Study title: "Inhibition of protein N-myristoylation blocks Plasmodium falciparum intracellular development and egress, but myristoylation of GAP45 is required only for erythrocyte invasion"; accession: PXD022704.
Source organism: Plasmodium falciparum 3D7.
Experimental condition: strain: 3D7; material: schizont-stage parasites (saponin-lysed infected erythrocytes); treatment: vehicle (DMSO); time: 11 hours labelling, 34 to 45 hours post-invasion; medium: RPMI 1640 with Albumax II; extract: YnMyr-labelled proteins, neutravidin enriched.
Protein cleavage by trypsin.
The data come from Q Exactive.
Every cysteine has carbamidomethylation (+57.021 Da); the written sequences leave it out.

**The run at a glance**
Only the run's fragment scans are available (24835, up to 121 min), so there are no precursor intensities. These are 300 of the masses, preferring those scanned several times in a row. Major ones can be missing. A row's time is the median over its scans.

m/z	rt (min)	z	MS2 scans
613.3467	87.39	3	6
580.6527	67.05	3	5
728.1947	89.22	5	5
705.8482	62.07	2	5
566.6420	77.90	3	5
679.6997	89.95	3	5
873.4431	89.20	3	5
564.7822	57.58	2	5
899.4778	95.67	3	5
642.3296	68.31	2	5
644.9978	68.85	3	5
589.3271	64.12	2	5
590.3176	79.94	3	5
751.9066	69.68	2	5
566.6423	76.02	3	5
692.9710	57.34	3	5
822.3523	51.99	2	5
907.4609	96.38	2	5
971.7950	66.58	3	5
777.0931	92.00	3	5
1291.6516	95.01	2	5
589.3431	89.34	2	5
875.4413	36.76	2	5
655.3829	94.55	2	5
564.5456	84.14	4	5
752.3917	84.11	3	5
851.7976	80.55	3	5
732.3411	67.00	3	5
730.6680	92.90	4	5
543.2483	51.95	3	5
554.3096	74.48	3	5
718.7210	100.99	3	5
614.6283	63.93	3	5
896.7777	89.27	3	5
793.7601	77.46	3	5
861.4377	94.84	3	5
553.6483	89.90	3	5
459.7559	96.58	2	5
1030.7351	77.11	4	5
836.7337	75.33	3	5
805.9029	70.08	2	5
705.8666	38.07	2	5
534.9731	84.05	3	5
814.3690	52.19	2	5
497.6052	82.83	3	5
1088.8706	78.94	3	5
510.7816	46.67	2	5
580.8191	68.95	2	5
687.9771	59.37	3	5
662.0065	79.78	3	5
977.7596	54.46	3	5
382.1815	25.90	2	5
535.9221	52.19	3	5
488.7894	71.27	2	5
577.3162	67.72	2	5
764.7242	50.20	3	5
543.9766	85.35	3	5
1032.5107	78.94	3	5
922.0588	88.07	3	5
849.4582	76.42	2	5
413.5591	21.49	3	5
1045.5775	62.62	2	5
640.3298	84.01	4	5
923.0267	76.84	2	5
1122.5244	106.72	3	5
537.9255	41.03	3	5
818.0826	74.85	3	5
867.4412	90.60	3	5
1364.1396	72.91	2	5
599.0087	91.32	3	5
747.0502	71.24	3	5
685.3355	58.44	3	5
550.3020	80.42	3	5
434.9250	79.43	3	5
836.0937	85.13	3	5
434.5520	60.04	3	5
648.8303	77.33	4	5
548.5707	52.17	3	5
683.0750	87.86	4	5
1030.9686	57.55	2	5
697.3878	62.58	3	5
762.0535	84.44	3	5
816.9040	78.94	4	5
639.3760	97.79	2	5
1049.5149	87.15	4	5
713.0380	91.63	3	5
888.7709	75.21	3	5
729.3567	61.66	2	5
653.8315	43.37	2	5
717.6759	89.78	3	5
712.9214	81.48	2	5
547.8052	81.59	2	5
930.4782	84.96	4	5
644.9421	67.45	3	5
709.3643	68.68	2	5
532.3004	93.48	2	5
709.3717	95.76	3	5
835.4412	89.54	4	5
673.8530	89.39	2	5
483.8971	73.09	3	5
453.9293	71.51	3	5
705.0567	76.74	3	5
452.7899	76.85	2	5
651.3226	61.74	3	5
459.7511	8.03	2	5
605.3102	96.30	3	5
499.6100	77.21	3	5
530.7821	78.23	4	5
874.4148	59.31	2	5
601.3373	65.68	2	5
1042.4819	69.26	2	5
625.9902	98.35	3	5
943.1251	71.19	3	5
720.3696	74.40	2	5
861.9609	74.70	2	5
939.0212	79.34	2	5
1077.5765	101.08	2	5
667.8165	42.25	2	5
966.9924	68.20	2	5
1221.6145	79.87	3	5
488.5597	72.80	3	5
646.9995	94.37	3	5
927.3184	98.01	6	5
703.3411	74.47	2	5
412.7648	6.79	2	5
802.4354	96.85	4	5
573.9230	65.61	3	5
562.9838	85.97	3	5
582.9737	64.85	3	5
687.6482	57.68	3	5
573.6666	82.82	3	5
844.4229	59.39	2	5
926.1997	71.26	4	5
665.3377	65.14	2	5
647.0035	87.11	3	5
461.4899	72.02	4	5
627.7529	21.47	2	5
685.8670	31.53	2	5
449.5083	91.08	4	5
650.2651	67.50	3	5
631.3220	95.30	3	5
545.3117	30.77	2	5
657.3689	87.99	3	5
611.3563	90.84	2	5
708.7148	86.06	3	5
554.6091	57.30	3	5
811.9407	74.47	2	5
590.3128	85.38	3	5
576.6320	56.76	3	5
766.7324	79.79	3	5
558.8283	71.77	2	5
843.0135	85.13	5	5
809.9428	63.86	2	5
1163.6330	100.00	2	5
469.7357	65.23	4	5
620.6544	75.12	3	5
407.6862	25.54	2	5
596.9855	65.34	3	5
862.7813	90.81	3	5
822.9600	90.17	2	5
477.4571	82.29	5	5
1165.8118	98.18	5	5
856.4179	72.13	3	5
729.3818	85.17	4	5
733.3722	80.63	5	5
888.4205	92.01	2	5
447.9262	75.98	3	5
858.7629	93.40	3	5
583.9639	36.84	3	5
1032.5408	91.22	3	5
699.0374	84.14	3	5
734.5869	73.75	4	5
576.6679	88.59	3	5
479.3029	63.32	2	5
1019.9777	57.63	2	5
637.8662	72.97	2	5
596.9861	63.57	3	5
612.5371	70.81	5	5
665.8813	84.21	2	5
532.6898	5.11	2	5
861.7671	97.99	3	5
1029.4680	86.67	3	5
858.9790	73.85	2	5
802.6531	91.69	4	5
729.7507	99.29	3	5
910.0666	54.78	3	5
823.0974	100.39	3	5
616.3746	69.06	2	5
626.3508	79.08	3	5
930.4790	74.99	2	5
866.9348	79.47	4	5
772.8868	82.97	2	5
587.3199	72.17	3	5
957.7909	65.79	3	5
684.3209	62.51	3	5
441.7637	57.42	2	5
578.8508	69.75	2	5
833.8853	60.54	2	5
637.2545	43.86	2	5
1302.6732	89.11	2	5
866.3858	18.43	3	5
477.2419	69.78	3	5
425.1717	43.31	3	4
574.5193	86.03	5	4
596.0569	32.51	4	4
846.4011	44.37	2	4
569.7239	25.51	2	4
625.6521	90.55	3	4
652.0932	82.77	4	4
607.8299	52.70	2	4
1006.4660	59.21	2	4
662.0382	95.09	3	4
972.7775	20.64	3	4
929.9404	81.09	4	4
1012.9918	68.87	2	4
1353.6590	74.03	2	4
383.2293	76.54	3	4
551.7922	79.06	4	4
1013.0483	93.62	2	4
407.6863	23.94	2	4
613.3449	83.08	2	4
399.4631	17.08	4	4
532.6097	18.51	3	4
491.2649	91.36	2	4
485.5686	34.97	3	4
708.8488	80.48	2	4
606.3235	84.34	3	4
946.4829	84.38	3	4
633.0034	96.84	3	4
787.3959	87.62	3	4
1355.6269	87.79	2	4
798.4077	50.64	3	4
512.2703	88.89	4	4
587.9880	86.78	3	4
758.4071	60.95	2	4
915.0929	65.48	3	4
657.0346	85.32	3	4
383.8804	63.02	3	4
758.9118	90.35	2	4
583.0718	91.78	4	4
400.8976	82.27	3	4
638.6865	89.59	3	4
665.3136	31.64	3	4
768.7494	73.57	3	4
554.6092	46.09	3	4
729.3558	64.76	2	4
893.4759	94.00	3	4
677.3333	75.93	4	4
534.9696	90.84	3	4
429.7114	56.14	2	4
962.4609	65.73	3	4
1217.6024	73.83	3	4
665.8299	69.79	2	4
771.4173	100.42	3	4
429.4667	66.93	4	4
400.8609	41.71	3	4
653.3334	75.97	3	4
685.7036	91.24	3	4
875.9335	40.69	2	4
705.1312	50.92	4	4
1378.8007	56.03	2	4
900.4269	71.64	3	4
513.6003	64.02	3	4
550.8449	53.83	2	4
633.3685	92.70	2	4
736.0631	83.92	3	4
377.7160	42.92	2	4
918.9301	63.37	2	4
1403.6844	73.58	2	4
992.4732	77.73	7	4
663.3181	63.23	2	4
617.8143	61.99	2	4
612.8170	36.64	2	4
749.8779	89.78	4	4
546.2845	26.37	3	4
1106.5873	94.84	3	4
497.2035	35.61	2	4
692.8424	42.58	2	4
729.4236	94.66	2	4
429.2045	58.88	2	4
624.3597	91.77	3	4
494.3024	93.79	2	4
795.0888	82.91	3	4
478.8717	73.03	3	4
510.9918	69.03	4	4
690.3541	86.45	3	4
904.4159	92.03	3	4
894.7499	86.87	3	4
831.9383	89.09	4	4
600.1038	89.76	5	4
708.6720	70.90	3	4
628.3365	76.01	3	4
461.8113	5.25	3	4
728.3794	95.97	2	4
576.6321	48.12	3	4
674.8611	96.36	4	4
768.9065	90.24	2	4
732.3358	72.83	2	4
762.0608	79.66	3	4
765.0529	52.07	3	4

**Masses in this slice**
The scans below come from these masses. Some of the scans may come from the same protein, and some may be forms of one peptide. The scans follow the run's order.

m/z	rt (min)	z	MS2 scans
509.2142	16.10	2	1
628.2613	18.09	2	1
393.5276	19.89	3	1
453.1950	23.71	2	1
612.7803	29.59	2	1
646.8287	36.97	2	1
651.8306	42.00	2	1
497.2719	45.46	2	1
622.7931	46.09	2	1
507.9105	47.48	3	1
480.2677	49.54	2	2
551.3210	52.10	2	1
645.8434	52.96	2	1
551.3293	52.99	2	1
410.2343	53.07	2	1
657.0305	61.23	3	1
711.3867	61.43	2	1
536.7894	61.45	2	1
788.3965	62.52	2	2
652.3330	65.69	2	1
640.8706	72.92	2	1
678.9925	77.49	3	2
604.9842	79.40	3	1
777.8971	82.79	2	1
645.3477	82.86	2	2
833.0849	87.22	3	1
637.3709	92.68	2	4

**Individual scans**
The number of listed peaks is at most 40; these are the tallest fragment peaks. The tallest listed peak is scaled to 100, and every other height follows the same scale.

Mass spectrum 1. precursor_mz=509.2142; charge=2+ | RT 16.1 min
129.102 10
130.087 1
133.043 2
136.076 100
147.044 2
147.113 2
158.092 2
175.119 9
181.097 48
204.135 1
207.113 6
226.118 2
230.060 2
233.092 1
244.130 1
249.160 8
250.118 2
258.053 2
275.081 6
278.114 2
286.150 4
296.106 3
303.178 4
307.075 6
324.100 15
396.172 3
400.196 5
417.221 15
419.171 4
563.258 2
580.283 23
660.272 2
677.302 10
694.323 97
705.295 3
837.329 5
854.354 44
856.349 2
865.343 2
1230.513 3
Peak labels: 175.12: y1, 303.18: y2, 417.22: y3, 580.28: y4, 694.32: y5, 854.35: y6, 324.10: b2, 158.09: y1-NH3, 286.15: y2-NH3, 400.20: y3-NH3, 563.26: y4-NH3, 677.30: y5-NH3, 837.33: y6-NH3, 419.17: y6-NH3^2, 296.11: a2, 250.12: int(NY-CO), 275.08: int(CN), 278.11: int(NY), 133.04: C(cam) immonium, 136.08: Y immonium
Leading candidate: YCNYNQR
How sure: 0.99
Close rivals: none

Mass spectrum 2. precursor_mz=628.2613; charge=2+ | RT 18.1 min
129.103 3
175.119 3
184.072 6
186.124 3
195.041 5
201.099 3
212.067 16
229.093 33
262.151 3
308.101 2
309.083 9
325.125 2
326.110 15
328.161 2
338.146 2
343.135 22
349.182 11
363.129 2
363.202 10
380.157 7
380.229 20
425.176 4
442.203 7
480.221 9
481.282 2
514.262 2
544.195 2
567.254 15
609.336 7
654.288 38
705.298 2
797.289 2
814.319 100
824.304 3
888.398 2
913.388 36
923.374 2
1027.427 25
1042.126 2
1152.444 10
Peak labels: 175.12: y1, 262.15: y2, 349.18: y3, 480.22: y4, 567.25: y5, 654.29: y6, 814.32: y7, 913.39: y8, 1027.43: y9, 229.09: b2, 343.14: b3, 442.20: b4, 797.29: y7-NH3, 212.07: b2-NH3, 325.13: b3-H2O, 326.11: b3-NH3, 425.18: b4-NH3, 201.10: a2, 328.16: int(NNV)
Leading candidate: NNNVCSSMSSR
How sure: 0.99
Close rivals: none

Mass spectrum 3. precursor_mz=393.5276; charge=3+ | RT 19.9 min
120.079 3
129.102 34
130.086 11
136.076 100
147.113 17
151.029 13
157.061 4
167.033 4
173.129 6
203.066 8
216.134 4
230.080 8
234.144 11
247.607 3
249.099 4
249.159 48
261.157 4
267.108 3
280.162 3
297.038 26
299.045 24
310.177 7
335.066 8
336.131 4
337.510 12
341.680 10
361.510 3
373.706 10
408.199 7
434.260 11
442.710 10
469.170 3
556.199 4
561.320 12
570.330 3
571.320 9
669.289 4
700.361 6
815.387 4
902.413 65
Peak labels: 147.11: y1, 234.14: y2, 434.26: y4, 571.32: y5, 700.36: y6, 815.39: y7, 408.20: y7^2, 902.41: y8, 129.10: y1-H2O, 130.09: y1-NH3, 216.13: y2-H2O, 341.68: y6-H2O^2, 442.71: y8-H2O^2, 249.16: a2, 203.07: int(SD), 249.10: int(EH-H2O), 267.11: int(EH), 469.17: int(SDEH), 136.08: Y immonium
Leading candidate: YISDEHSLSK
How sure: 0.99
Close rivals: none

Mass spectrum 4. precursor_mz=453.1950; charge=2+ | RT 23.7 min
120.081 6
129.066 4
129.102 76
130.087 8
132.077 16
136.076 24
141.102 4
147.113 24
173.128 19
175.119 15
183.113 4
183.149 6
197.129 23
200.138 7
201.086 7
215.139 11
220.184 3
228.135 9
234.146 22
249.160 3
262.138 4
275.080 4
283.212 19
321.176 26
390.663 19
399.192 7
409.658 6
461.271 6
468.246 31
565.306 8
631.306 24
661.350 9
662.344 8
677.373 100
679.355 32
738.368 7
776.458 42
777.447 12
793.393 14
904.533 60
Peak labels: 147.11: y1, 234.15: y2, 321.18: y3, 468.25: y4, 631.31: y5, 275.08: b2, 129.10: y1-H2O, 130.09: y1-NH3, 120.08: F immonium, 136.08: Y immonium
Leading candidate: NCYFSSK
How sure: 0.90
Close rivals: none

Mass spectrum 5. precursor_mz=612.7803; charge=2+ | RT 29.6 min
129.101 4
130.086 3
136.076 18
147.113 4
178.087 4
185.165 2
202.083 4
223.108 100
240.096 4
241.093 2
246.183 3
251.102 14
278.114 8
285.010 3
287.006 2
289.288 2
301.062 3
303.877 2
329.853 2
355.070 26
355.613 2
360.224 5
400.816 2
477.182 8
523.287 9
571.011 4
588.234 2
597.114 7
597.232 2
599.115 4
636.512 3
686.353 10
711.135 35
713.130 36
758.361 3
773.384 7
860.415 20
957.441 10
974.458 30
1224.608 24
Peak labels: 147.11: y1, 246.18: y2, 360.22: y3, 523.29: y4, 686.35: y5, 773.38: y6, 860.42: y7, 974.46: y8, 251.10: b2, 129.10: y1-H2O, 130.09: y1-NH3, 223.11: a2, 202.08: int(NS), 278.11: int(YN), 136.08: Y immonium
Leading candidate: SYNSSYYNVK
How sure: 0.99
Close rivals: none

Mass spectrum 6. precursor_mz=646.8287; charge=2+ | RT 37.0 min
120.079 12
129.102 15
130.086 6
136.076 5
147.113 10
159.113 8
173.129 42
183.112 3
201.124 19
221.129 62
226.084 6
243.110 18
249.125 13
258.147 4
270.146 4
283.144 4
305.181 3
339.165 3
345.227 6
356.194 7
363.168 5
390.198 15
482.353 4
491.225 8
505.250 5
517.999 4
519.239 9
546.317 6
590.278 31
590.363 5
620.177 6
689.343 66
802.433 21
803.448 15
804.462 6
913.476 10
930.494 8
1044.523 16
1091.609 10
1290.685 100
Peak labels: 147.11: y1, 390.20: y3, 519.24: y4, 590.28: y5, 689.34: y6, 802.43: y7, 930.49: y8, 1044.52: y9, 249.13: b2, 363.17: b3, 491.23: b4, 129.10: y1-H2O, 130.09: y1-NH3, 258.15: y2-H2O, 913.48: y8-NH3, 221.13: a2, 243.11: int(NQ), 356.19: int(NQI), 120.08: F immonium
Leading candidate: TFNQIVAENEK
How sure: 0.99
Close rivals: none

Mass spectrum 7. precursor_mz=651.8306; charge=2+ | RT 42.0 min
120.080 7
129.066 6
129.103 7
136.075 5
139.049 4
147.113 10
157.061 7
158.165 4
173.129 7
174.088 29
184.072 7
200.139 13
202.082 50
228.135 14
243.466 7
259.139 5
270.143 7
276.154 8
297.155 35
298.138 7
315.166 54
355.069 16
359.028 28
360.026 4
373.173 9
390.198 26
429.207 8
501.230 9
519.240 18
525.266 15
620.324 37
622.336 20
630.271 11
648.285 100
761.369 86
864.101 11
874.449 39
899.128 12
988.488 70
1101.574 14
Peak labels: 147.11: y1, 276.15: y2, 390.20: y3, 519.24: y4, 648.29: y5, 761.37: y6, 874.45: y7, 988.49: y8, 1101.57: y9, 202.08: b2, 315.17: b3, 429.21: b4, 129.10: y1-H2O, 373.17: y3-NH3, 501.23: y4-H2O, 630.27: y5-H2O, 184.07: b2-H2O, 297.16: b3-H2O, 298.14: b3-NH3, 525.27: b5-NH3, 174.09: a2, 200.14: int(LN-CO), 228.14: int(LN)
Leading candidate: NSLNLIEENEK
How sure: 0.99
Close rivals: none

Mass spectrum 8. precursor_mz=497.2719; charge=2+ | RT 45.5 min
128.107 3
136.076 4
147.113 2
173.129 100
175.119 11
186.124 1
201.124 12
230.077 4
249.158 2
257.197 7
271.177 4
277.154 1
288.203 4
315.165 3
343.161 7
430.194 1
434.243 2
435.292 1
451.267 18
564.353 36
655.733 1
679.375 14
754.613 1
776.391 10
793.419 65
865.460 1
Peak labels: 175.12: y1, 288.20: y2, 451.27: y3, 564.35: y4, 679.38: y5, 793.42: y6, 201.12: b2, 315.17: b3, 430.19: b4, 271.18: y2-NH3, 434.24: y3-NH3, 776.39: y6-NH3, 173.13: a2, 230.08: int(ND), 249.16: int(IY-CO), 277.15: int(IY), 343.16: int(IND), 136.08: Y immonium
Leading candidate: SINDIYLR
How sure: 0.99
Close rivals: none

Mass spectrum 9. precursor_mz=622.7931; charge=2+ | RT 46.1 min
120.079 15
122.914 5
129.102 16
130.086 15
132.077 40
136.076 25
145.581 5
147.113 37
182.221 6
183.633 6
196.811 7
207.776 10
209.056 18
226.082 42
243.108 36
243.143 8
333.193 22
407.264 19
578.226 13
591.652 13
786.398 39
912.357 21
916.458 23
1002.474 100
Peak labels: 147.11: y1, 407.26: y3, 786.40: y6, 1002.47: y8, 243.11: b2, 129.10: y1-H2O, 130.09: y1-NH3, 226.08: b2-NH3, 120.08: F immonium, 136.08: Y immonium
Leading candidate: NQSEYSEFLK
How sure: 0.90
Close rivals: none

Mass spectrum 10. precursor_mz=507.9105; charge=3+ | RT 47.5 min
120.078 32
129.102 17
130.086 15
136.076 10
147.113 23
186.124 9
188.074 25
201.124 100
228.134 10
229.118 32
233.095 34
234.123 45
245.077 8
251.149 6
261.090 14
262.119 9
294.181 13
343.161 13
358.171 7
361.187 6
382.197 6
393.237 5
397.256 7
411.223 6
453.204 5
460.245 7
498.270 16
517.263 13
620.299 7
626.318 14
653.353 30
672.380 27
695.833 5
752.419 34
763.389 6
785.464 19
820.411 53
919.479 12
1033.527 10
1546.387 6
Peak labels: 147.11: y1, 294.18: y2, 498.27: y4, 763.39: y6, 382.20: y6^2, 820.41: y7, 919.48: y8, 460.25: y8^2, 1033.53: y9, 517.26: y9^2, 695.83: y12^2, 261.09: b2, 129.10: y1-H2O, 130.09: y1-NH3, 233.10: a2, 343.16: int(DIN)
Leading candidate: MEDINVGHQGFFK
How sure: 0.99
Close rivals: none
Further peaks fit a co-eluting peptide: NFVLETYK/2 at m/z 507.27, with 262.12: b2, 361.19: b3, 411.22: y3, 653.35: y5, 752.42: y6

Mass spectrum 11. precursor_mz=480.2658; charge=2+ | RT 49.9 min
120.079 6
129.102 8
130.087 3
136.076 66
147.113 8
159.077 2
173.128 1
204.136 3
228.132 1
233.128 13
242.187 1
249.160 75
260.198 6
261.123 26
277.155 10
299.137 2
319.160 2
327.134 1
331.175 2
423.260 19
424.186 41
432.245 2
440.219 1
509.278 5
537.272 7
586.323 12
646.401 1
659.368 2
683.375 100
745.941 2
Peak labels: 147.11: y1, 260.20: y2, 423.26: y3, 586.32: y4, 683.38: y5, 277.16: b2, 537.27: b4, 129.10: y1-H2O, 130.09: y1-NH3, 242.19: y2-H2O, 249.16: a2, 509.28: a4, 233.13: int(PY-CO), 261.12: int(PY), 299.14: int(YY-CO), 327.13: int(YY), 424.19: int(PYY), 440.22: int(YYL), 136.08: Y immonium
Leading candidate: YLPYYLK
How sure: 0.90
Close rivals: none

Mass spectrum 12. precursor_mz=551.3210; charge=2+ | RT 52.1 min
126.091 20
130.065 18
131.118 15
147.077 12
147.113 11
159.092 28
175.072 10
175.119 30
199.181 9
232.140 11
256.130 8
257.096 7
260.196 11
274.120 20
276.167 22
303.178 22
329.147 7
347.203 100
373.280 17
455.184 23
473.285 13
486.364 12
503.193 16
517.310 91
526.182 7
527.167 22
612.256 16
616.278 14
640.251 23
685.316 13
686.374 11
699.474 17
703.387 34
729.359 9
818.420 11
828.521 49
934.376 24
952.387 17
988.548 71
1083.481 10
Peak labels: 147.11: y1, 260.20: y2, 373.28: y3, 486.36: y4, 699.47: y6, 828.52: y7, 988.55: y8, 274.12: b2, 616.28: b5, 729.36: b6, 503.19: int(CENV)
Leading candidate: ICENVILLK
How sure: 0.99
Close rivals: none

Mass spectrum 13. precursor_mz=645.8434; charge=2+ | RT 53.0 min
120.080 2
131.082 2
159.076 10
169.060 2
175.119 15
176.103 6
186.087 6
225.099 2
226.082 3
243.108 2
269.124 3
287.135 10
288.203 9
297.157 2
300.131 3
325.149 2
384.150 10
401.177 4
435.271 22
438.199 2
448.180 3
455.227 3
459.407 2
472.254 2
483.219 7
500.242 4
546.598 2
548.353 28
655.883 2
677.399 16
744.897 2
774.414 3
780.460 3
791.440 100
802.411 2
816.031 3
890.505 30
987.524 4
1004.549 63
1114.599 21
Peak labels: 175.12: y1, 288.20: y2, 435.27: y3, 548.35: y4, 677.40: y5, 791.44: y6, 890.51: y7, 1004.55: y8, 159.08: b2, 287.14: b3, 401.18: b4, 500.24: b5, 774.41: y6-NH3, 987.52: y8-NH3, 1114.60: y9-H2O, 269.12: b3-H2O, 384.15: b4-NH3, 483.22: b5-NH3, 131.08: a2, 472.25: a5, 186.09: int(GQ), 243.11: int(QN), 300.13: int(GQN), 120.08: F immonium
Leading candidate: TGQNVNELFLR
How sure: 0.99
Close rivals: none

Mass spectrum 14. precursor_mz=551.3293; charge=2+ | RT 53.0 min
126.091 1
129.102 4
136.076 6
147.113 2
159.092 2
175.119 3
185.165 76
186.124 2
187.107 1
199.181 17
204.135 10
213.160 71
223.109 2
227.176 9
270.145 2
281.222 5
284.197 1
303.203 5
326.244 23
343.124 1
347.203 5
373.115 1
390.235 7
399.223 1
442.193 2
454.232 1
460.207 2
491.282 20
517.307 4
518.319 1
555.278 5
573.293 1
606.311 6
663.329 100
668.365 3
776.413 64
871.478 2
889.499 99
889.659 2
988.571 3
Peak labels: 147.11: y1, 204.14: y2, 303.20: y3, 390.24: y4, 491.28: y5, 606.31: y6, 663.33: y7, 776.41: y8, 889.50: y9, 988.57: y10, 213.16: b2, 326.24: b3, 129.10: y1-H2O, 186.12: y2-H2O, 187.11: y2-NH3, 185.17: a2, 199.18: int(LL-CO), 227.18: int(LL), 284.20: int(LLG), 399.22: int(LLGD)
Leading candidate: LVLLGDTSVGK
How sure: 0.99
Close rivals: none

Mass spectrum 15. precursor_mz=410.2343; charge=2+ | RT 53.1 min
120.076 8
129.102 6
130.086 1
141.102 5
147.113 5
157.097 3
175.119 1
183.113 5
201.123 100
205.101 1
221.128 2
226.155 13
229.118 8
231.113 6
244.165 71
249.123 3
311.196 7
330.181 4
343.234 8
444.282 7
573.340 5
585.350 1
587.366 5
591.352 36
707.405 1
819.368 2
Peak labels: 147.11: y1, 244.17: y2, 343.23: y3, 444.28: y4, 591.35: y5, 229.12: b2, 129.10: y1-H2O, 130.09: y1-NH3, 226.16: y2-H2O, 573.34: y5-H2O, 201.12: a2, 221.13: int(FT-CO), 231.11: int(FT-H2O), 249.12: int(FT)
Leading candidate: DIFTVPK
How sure: 0.99
Close rivals: none

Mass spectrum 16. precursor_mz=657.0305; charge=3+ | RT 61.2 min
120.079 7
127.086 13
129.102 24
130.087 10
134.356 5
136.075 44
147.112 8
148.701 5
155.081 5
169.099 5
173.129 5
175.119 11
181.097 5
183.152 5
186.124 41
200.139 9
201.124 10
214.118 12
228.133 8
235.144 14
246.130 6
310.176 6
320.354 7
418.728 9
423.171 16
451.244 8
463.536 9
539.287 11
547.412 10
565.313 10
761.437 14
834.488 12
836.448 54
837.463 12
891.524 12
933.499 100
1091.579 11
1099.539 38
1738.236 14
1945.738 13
Peak labels: 147.11: y1, 539.29: y5, 836.45: y8, 418.73: y8^2, 933.50: y9, 1091.58: y11, 228.13: b2, 565.31: b5, 129.10: y1-H2O, 130.09: y1-NH3, 200.14: a2, 127.09: int(GP-CO), 155.08: int(GP), 173.13: int(SI-CO), 201.12: int(SI), 120.08: F immonium
Leading candidate: INLHSITVTGPPLSGTFSK
How sure: 0.90
Close rivals: none

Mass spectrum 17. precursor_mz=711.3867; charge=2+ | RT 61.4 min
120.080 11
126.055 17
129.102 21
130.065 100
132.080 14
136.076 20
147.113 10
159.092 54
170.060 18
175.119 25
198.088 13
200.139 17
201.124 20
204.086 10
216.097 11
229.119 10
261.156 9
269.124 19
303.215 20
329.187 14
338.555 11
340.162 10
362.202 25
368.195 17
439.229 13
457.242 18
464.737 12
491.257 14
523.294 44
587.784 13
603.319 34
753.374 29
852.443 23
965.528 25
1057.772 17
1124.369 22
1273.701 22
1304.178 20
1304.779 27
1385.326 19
Peak labels: 147.11: y1, 261.16: y2, 362.20: y3, 753.37: y6, 852.44: y7, 965.53: y8, 216.10: b3, 457.24: b6, 129.10: y1-H2O, 198.09: b3-H2O, 269.12: b4-H2O, 340.16: b5-H2O, 439.23: b6-H2O, 136.08: Y immonium
Leading candidate: GASAAVIVYDITNK
How sure: 0.99
Close rivals: none

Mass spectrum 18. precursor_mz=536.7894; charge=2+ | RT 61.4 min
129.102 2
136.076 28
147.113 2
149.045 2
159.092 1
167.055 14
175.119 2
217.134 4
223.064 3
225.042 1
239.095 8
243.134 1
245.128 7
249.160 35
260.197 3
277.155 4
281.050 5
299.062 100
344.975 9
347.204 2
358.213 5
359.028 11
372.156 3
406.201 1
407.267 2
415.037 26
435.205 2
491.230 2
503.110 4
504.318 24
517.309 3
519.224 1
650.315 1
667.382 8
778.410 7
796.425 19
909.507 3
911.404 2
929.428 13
Peak labels: 147.11: y1, 260.20: y2, 407.27: y3, 504.32: y4, 667.38: y5, 796.43: y6, 909.51: y7, 277.16: b2, 406.20: b3, 129.10: y1-H2O, 778.41: y6-H2O, 249.16: a2, 358.21: int(PFL), 136.08: Y immonium
Leading candidate: YIEYPFLK
How sure: 0.99
Close rivals: none

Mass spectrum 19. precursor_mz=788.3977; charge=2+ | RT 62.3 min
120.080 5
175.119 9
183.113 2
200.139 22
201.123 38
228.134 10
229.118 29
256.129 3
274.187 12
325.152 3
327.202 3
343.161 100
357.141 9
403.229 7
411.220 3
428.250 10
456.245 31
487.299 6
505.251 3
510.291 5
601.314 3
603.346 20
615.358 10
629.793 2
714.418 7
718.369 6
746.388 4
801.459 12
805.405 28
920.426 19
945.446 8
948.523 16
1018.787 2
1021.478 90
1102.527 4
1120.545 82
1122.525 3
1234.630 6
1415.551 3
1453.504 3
Peak labels: 175.12: y1, 274.19: y2, 403.23: y3, 603.35: y5, 718.37: y6, 805.41: y7, 920.43: y8, 1021.48: y9, 1120.55: y10, 229.12: b2, 343.16: b3, 456.25: b4, 1102.53: y10-H2O, 325.15: b3-H2O, 201.12: a2, 428.25: a4, 200.14: int(IN-CO), 228.13: int(IN), 327.20: int(NIV)
Leading candidate: DINIVTDSDSIEVR
How sure: 0.99
Close rivals: none

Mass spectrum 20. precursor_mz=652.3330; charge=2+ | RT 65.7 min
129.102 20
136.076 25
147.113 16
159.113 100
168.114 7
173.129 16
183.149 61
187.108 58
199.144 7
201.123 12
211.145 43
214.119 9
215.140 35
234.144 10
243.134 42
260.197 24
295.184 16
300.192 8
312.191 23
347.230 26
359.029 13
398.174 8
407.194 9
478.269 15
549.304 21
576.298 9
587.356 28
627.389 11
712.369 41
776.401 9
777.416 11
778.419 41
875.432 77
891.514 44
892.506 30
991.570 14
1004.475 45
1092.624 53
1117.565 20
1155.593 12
Peak labels: 147.11: y1, 234.14: y2, 347.23: y3, 478.27: y4, 549.30: y5, 712.37: y6, 875.43: y7, 1004.48: y8, 1117.57: y9, 187.11: b2, 300.19: b3, 129.10: y1-H2O, 159.11: a2, 173.13: int(LS-CO), 201.12: int(LS), 215.14: int(IE-CO), 243.13: int(IE), 136.08: Y immonium
Leading candidate: SVIEYYAMLSK
How sure: 0.99
Close rivals: none

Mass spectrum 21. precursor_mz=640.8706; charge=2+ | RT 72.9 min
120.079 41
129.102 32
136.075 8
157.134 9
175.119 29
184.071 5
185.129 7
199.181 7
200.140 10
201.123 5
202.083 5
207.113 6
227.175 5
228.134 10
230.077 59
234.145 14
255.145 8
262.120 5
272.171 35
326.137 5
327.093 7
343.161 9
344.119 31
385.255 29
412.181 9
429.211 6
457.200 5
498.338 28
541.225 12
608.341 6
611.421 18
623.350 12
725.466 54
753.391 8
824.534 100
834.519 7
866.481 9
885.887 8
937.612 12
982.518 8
Peak labels: 175.12: y1, 272.17: y2, 385.26: y3, 498.34: y4, 611.42: y5, 725.47: y6, 824.53: y7, 937.61: y8, 230.08: b2, 344.12: b3, 457.20: b4, 255.15: y2-NH3, 327.09: b3-NH3, 202.08: a2, 429.21: a4, 199.18: int(IL-CO), 200.14: int(NI-CO), 227.18: int(IL), 228.13: int(NI), 343.16: int(DNI)
Leading candidate: NDNIVNILLPR
How sure: 0.99
Close rivals: none

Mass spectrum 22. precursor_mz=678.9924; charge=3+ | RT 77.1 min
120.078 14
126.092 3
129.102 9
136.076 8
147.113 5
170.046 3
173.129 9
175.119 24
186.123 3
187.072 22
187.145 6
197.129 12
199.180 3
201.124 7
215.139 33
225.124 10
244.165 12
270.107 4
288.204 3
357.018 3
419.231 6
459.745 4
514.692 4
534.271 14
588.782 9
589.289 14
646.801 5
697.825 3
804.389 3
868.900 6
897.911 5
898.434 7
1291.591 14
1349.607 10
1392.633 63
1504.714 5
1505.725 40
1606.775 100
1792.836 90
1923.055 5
Peak labels: 175.12: y1, 534.27: y4, 459.75: y7^2, 588.78: y9^2, 1291.59: y10, 1392.63: y11, 1505.73: y12, 1606.78: y13, 1792.84: y15, 225.12: b2-H2O, 215.14: a2, 187.07: int(GE)
Leading candidate: ELGETLTDEELRDMIDR
How sure: 0.99
Close rivals: none

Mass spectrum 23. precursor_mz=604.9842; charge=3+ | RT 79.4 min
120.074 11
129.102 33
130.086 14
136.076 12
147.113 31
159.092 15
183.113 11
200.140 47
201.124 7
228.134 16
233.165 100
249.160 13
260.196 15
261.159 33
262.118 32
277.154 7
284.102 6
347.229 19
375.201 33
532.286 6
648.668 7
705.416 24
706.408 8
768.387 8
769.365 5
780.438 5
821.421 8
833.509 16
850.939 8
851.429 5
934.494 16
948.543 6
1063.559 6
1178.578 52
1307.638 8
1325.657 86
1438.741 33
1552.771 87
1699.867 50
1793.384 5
Peak labels: 147.11: y1, 260.20: y2, 347.23: y3, 705.42: y7, 833.51: y8, 948.54: y9, 1063.56: y10, 532.29: y10^2, 1178.58: y11, 1325.66: y12, 1438.74: y13, 1552.77: y14, 1699.87: y15, 261.16: b2, 375.20: b3, 129.10: y1-H2O, 130.09: y1-NH3, 1307.64: y12-H2O, 233.17: a2, 183.11: int(SI-H2O), 200.14: int(NL-CO), 201.12: int(SI), 228.13: int(NL), 262.12: int(FN)
Leading candidate: IFNLFDDDKTGSISLK
How sure: 0.99
Close rivals: none

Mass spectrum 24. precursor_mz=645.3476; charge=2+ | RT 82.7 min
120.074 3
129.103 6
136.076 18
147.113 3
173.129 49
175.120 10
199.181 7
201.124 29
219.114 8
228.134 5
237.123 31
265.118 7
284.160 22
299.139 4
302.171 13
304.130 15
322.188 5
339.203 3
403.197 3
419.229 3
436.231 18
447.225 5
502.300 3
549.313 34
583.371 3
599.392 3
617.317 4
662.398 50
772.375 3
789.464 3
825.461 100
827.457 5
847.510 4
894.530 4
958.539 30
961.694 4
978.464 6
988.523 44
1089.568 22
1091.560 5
Peak labels: 175.12: y1, 322.19: y2, 436.23: y3, 549.31: y4, 662.40: y5, 825.46: y6, 988.52: y7, 1089.57: y8, 201.12: b2, 302.17: b3, 284.16: b3-H2O, 447.23: b4-H2O, 173.13: a2, 228.13: int(LN), 237.12: int(TY-CO), 265.12: int(TY), 136.08: Y immonium
Leading candidate: SLTYYLLNFR
How sure: 0.99
Close rivals: none

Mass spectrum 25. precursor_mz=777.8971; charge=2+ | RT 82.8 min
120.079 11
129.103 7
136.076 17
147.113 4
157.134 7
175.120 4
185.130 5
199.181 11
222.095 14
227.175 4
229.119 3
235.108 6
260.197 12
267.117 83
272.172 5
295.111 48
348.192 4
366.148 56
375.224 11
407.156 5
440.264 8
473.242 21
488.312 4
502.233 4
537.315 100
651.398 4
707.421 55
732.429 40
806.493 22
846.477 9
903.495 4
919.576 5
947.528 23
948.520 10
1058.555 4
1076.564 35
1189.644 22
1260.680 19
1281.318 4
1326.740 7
Peak labels: 147.11: y1, 260.20: y2, 375.22: y3, 488.31: y4, 732.43: y6, 846.48: y7, 947.53: y8, 1076.56: y9, 1189.64: y10, 1260.68: y11, 295.11: b2, 366.15: b3, 129.10: y1-H2O, 1058.56: y9-H2O, 267.12: a2, 157.13: int(AL-CO), 185.13: int(AL), 229.12: int(LD), 235.11: int(YA), 348.19: int(YAL), 473.24: int(PFLD), 120.08: F immonium, 136.08: Y immonium
Leading candidate: MYALETNPFLDLK
How sure: 0.99
Close rivals: none
Further peaks fit a co-eluting peptide: LLGSFDLVGIPPAPR/2 at m/z 776.45, with 175.12: y1, 227.18: b2, 272.17: y2, 440.26: y4, 537.32: y5, 707.42: y7, 806.49: y8, 919.58: y9

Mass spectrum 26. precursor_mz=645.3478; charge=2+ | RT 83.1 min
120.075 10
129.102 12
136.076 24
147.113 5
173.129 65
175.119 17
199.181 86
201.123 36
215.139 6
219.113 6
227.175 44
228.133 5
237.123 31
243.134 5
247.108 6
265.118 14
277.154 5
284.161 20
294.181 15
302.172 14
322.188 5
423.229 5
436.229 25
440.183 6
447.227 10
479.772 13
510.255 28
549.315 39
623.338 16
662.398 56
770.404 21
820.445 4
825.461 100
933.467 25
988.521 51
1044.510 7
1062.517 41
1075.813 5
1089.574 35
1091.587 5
Same precursor as scan 24 and at about the same time. Recurring here: scan 24's y1, y2, y3, y4, y5, y6, y7 and y8.
Peak labels: 175.12: y1, 322.19: y2, 436.23: y3, 549.32: y4, 662.40: y5, 825.46: y6, 988.52: y7, 1089.57: y8, 201.12: b2, 302.17: b3, 284.16: b3-H2O, 447.23: b4-H2O, 173.13: a2, 215.14: int(LT), 228.13: int(LN), 237.12: int(TY-CO), 247.11: int(TY-H2O), 265.12: int(TY), 277.15: int(YL), 136.08: Y immonium
Leading candidate: SLTYYLLNFR
How sure: 0.99
Close rivals: none
Further peaks fit a co-eluting peptide: ILEYFISEFK/2 at m/z 644.85, with 147.11: y1, 227.18: b2, 294.18: y2, 510.26: y4, 623.34: y5, 770.40: y6, 933.47: y7, 1062.52: y8

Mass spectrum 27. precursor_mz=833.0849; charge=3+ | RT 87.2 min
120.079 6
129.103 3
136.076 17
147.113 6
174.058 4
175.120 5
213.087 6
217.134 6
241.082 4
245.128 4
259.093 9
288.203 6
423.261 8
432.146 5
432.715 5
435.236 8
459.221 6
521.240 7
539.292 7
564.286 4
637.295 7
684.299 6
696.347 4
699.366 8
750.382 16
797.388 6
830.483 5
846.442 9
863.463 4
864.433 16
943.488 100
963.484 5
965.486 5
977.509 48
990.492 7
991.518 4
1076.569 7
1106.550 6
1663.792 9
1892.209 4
Peak labels: 147.11: y1, 423.26: y3, 699.37: y5, 846.44: y6, 943.49: y7, 1106.55: y8, 435.24: b4, 750.38: b7, 863.46: b8, 977.51: b9, 1076.57: b10, 696.35: b13^2, 129.10: y1-H2O, 217.13: int(PF-CO), 245.13: int(PF), 521.24: int(PFFE), 637.30: int(PSHLSD), 684.30: int(PFFEY), 797.39: int(PFFEYL), 120.08: F immonium, 136.08: Y immonium
Leading candidate: IPSHLSDINVSNNYPFFEYLK
How sure: 0.99
Close rivals: none

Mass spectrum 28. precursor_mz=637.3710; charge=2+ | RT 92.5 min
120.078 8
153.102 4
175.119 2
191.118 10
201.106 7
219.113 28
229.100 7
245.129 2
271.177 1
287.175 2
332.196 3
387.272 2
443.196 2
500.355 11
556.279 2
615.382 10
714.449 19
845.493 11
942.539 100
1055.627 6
Peak labels: 175.12: y1, 387.27: y3, 500.36: y4, 615.38: y5, 714.45: y6, 845.49: y7, 942.54: y8, 1055.63: y9, 219.11: b2, 332.20: b3, 271.18: y2-NH3, 191.12: a2, 201.11: int(PM-CO), 229.10: int(PM), 443.20: int(PMVD), 556.28: int(PMVDI)
Leading candidate: FALPMVDIVLR
How sure: 0.99
Close rivals: none

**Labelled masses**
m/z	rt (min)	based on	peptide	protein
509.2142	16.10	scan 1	YCNYNQR	Uncharacterized protein (Q8IAV1)
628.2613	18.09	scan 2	NNNVCSSMSSR	Uncharacterized protein (Q8IAV1)
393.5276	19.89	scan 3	YISDEHSLSK	Multidrug resistance-associated protein 2 (Q8I5C7)
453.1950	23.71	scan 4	NCYFSSK	Multidrug resistance-associated protein 2 (Q8I5C7)
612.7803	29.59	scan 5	SYNSSYYNVK	Uncharacterized protein (Q8IAV1)
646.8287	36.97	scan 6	TFNQIVAENEK	Kinetochore protein NDC80 (C6KT03)
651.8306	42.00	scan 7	NSLNLIEENEK	Kinetochore protein NDC80 (C6KT03)
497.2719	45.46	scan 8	SINDIYLR	Uncharacterized protein (Q8IAV1)
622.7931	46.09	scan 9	NQSEYSEFLK	Uncharacterized protein (A0A5K1K907)
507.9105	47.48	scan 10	MEDINVGHQGFFK	Uncharacterized protein (Q8IAV1)
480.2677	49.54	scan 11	YLPYYLK	Uncharacterized protein (Q8IAV1)
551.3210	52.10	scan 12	ICENVILLK	Uncharacterized protein (Q8IAV1)
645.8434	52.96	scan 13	TGQNVNELFLR	Ras-related protein Rab-5C (Q8I274)
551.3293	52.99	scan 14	LVLLGDTSVGK	Ras-related protein Rab-5C (Q8I274)
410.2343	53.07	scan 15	DIFTVPK	Uncharacterized protein (Q8IAV1)
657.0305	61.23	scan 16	INLHSITVTGPPLSGTFSK	Uncharacterized protein (Q8IAV1)
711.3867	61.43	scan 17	GASAAVIVYDITNK	Ras-related protein Rab-5C (Q8I274)
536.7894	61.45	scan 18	YIEYPFLK	Uncharacterized protein (Q8IAV1)
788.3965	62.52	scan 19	DINIVTDSDSIEVR	Uncharacterized protein (Q8IAV1)
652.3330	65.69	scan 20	SVIEYYAMLSK	60S ribosomal protein L30e, putative (Q8IJK8)
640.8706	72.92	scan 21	NDNIVNILLPR	Uncharacterized protein (A0A5K1K907)
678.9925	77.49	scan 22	ELGETLTDEELRDMIDR	Centrin-2 (Q8IL07)
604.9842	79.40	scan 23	IFNLFDDDKTGSISLK	Centrin-2 (Q8IL07)
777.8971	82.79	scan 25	MYALETNPFLDLK	Uncharacterized protein (Q8IAV1)
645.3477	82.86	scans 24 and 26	SLTYYLLNFR	Uncharacterized protein (Q8IAV1)
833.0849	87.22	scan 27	IPSHLSDINVSNNYPFFEYLK	Uncharacterized protein (Q8IAV1)
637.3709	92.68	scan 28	FALPMVDIVLR	Uncharacterized protein (Q8IAV1)

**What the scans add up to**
- Scans 1, 2, 5, 8, 10, 11, 12, 15, 16, 18, 19, 24, 25, 26, 27 and 28: 15 peptides of Uncharacterized protein (PF3D7_0811600, Q8IAV1). These scans cover residues 44-56, 247-260, 341-372, 379-385, 462-471, 481-512, 681-691, 697-704, 865-874, 917-923, 936-942, 956-964 and 1083-1090 of its 1210 residues.
- Scans 3 and 4: 2 peptides of Multidrug resistance-associated protein 2 (PF3D7_1229100, Q8I5C7). These scans cover residues 762-768 and 880-889 of its 2108 residues.
- Scans 6 and 7: 2 peptides of Kinetochore protein NDC80 (PF3D7_0616200, C6KT03). These scans cover residues 442-452 and 492-502 of its 591 residues.
- Scans 9 and 21: 2 peptides of Uncharacterized protein (PF3D7_1352400, A0A5K1K907). These scans cover residues 402-411 and 990-1000 of its 1594 residues.
- Scans 13, 14 and 17: 3 peptides of Ras-related protein Rab-5C (PF3D7_0106800, Q8I274). These scans cover residues 30-40, 99-112 and 173-183 of its 214 residues.
- Scans 22 and 23: 2 peptides of Centrin-2 (PF3D7_1446600, Q8IL07). These scans cover residues 105-120 and 128-144 of its 168 residues.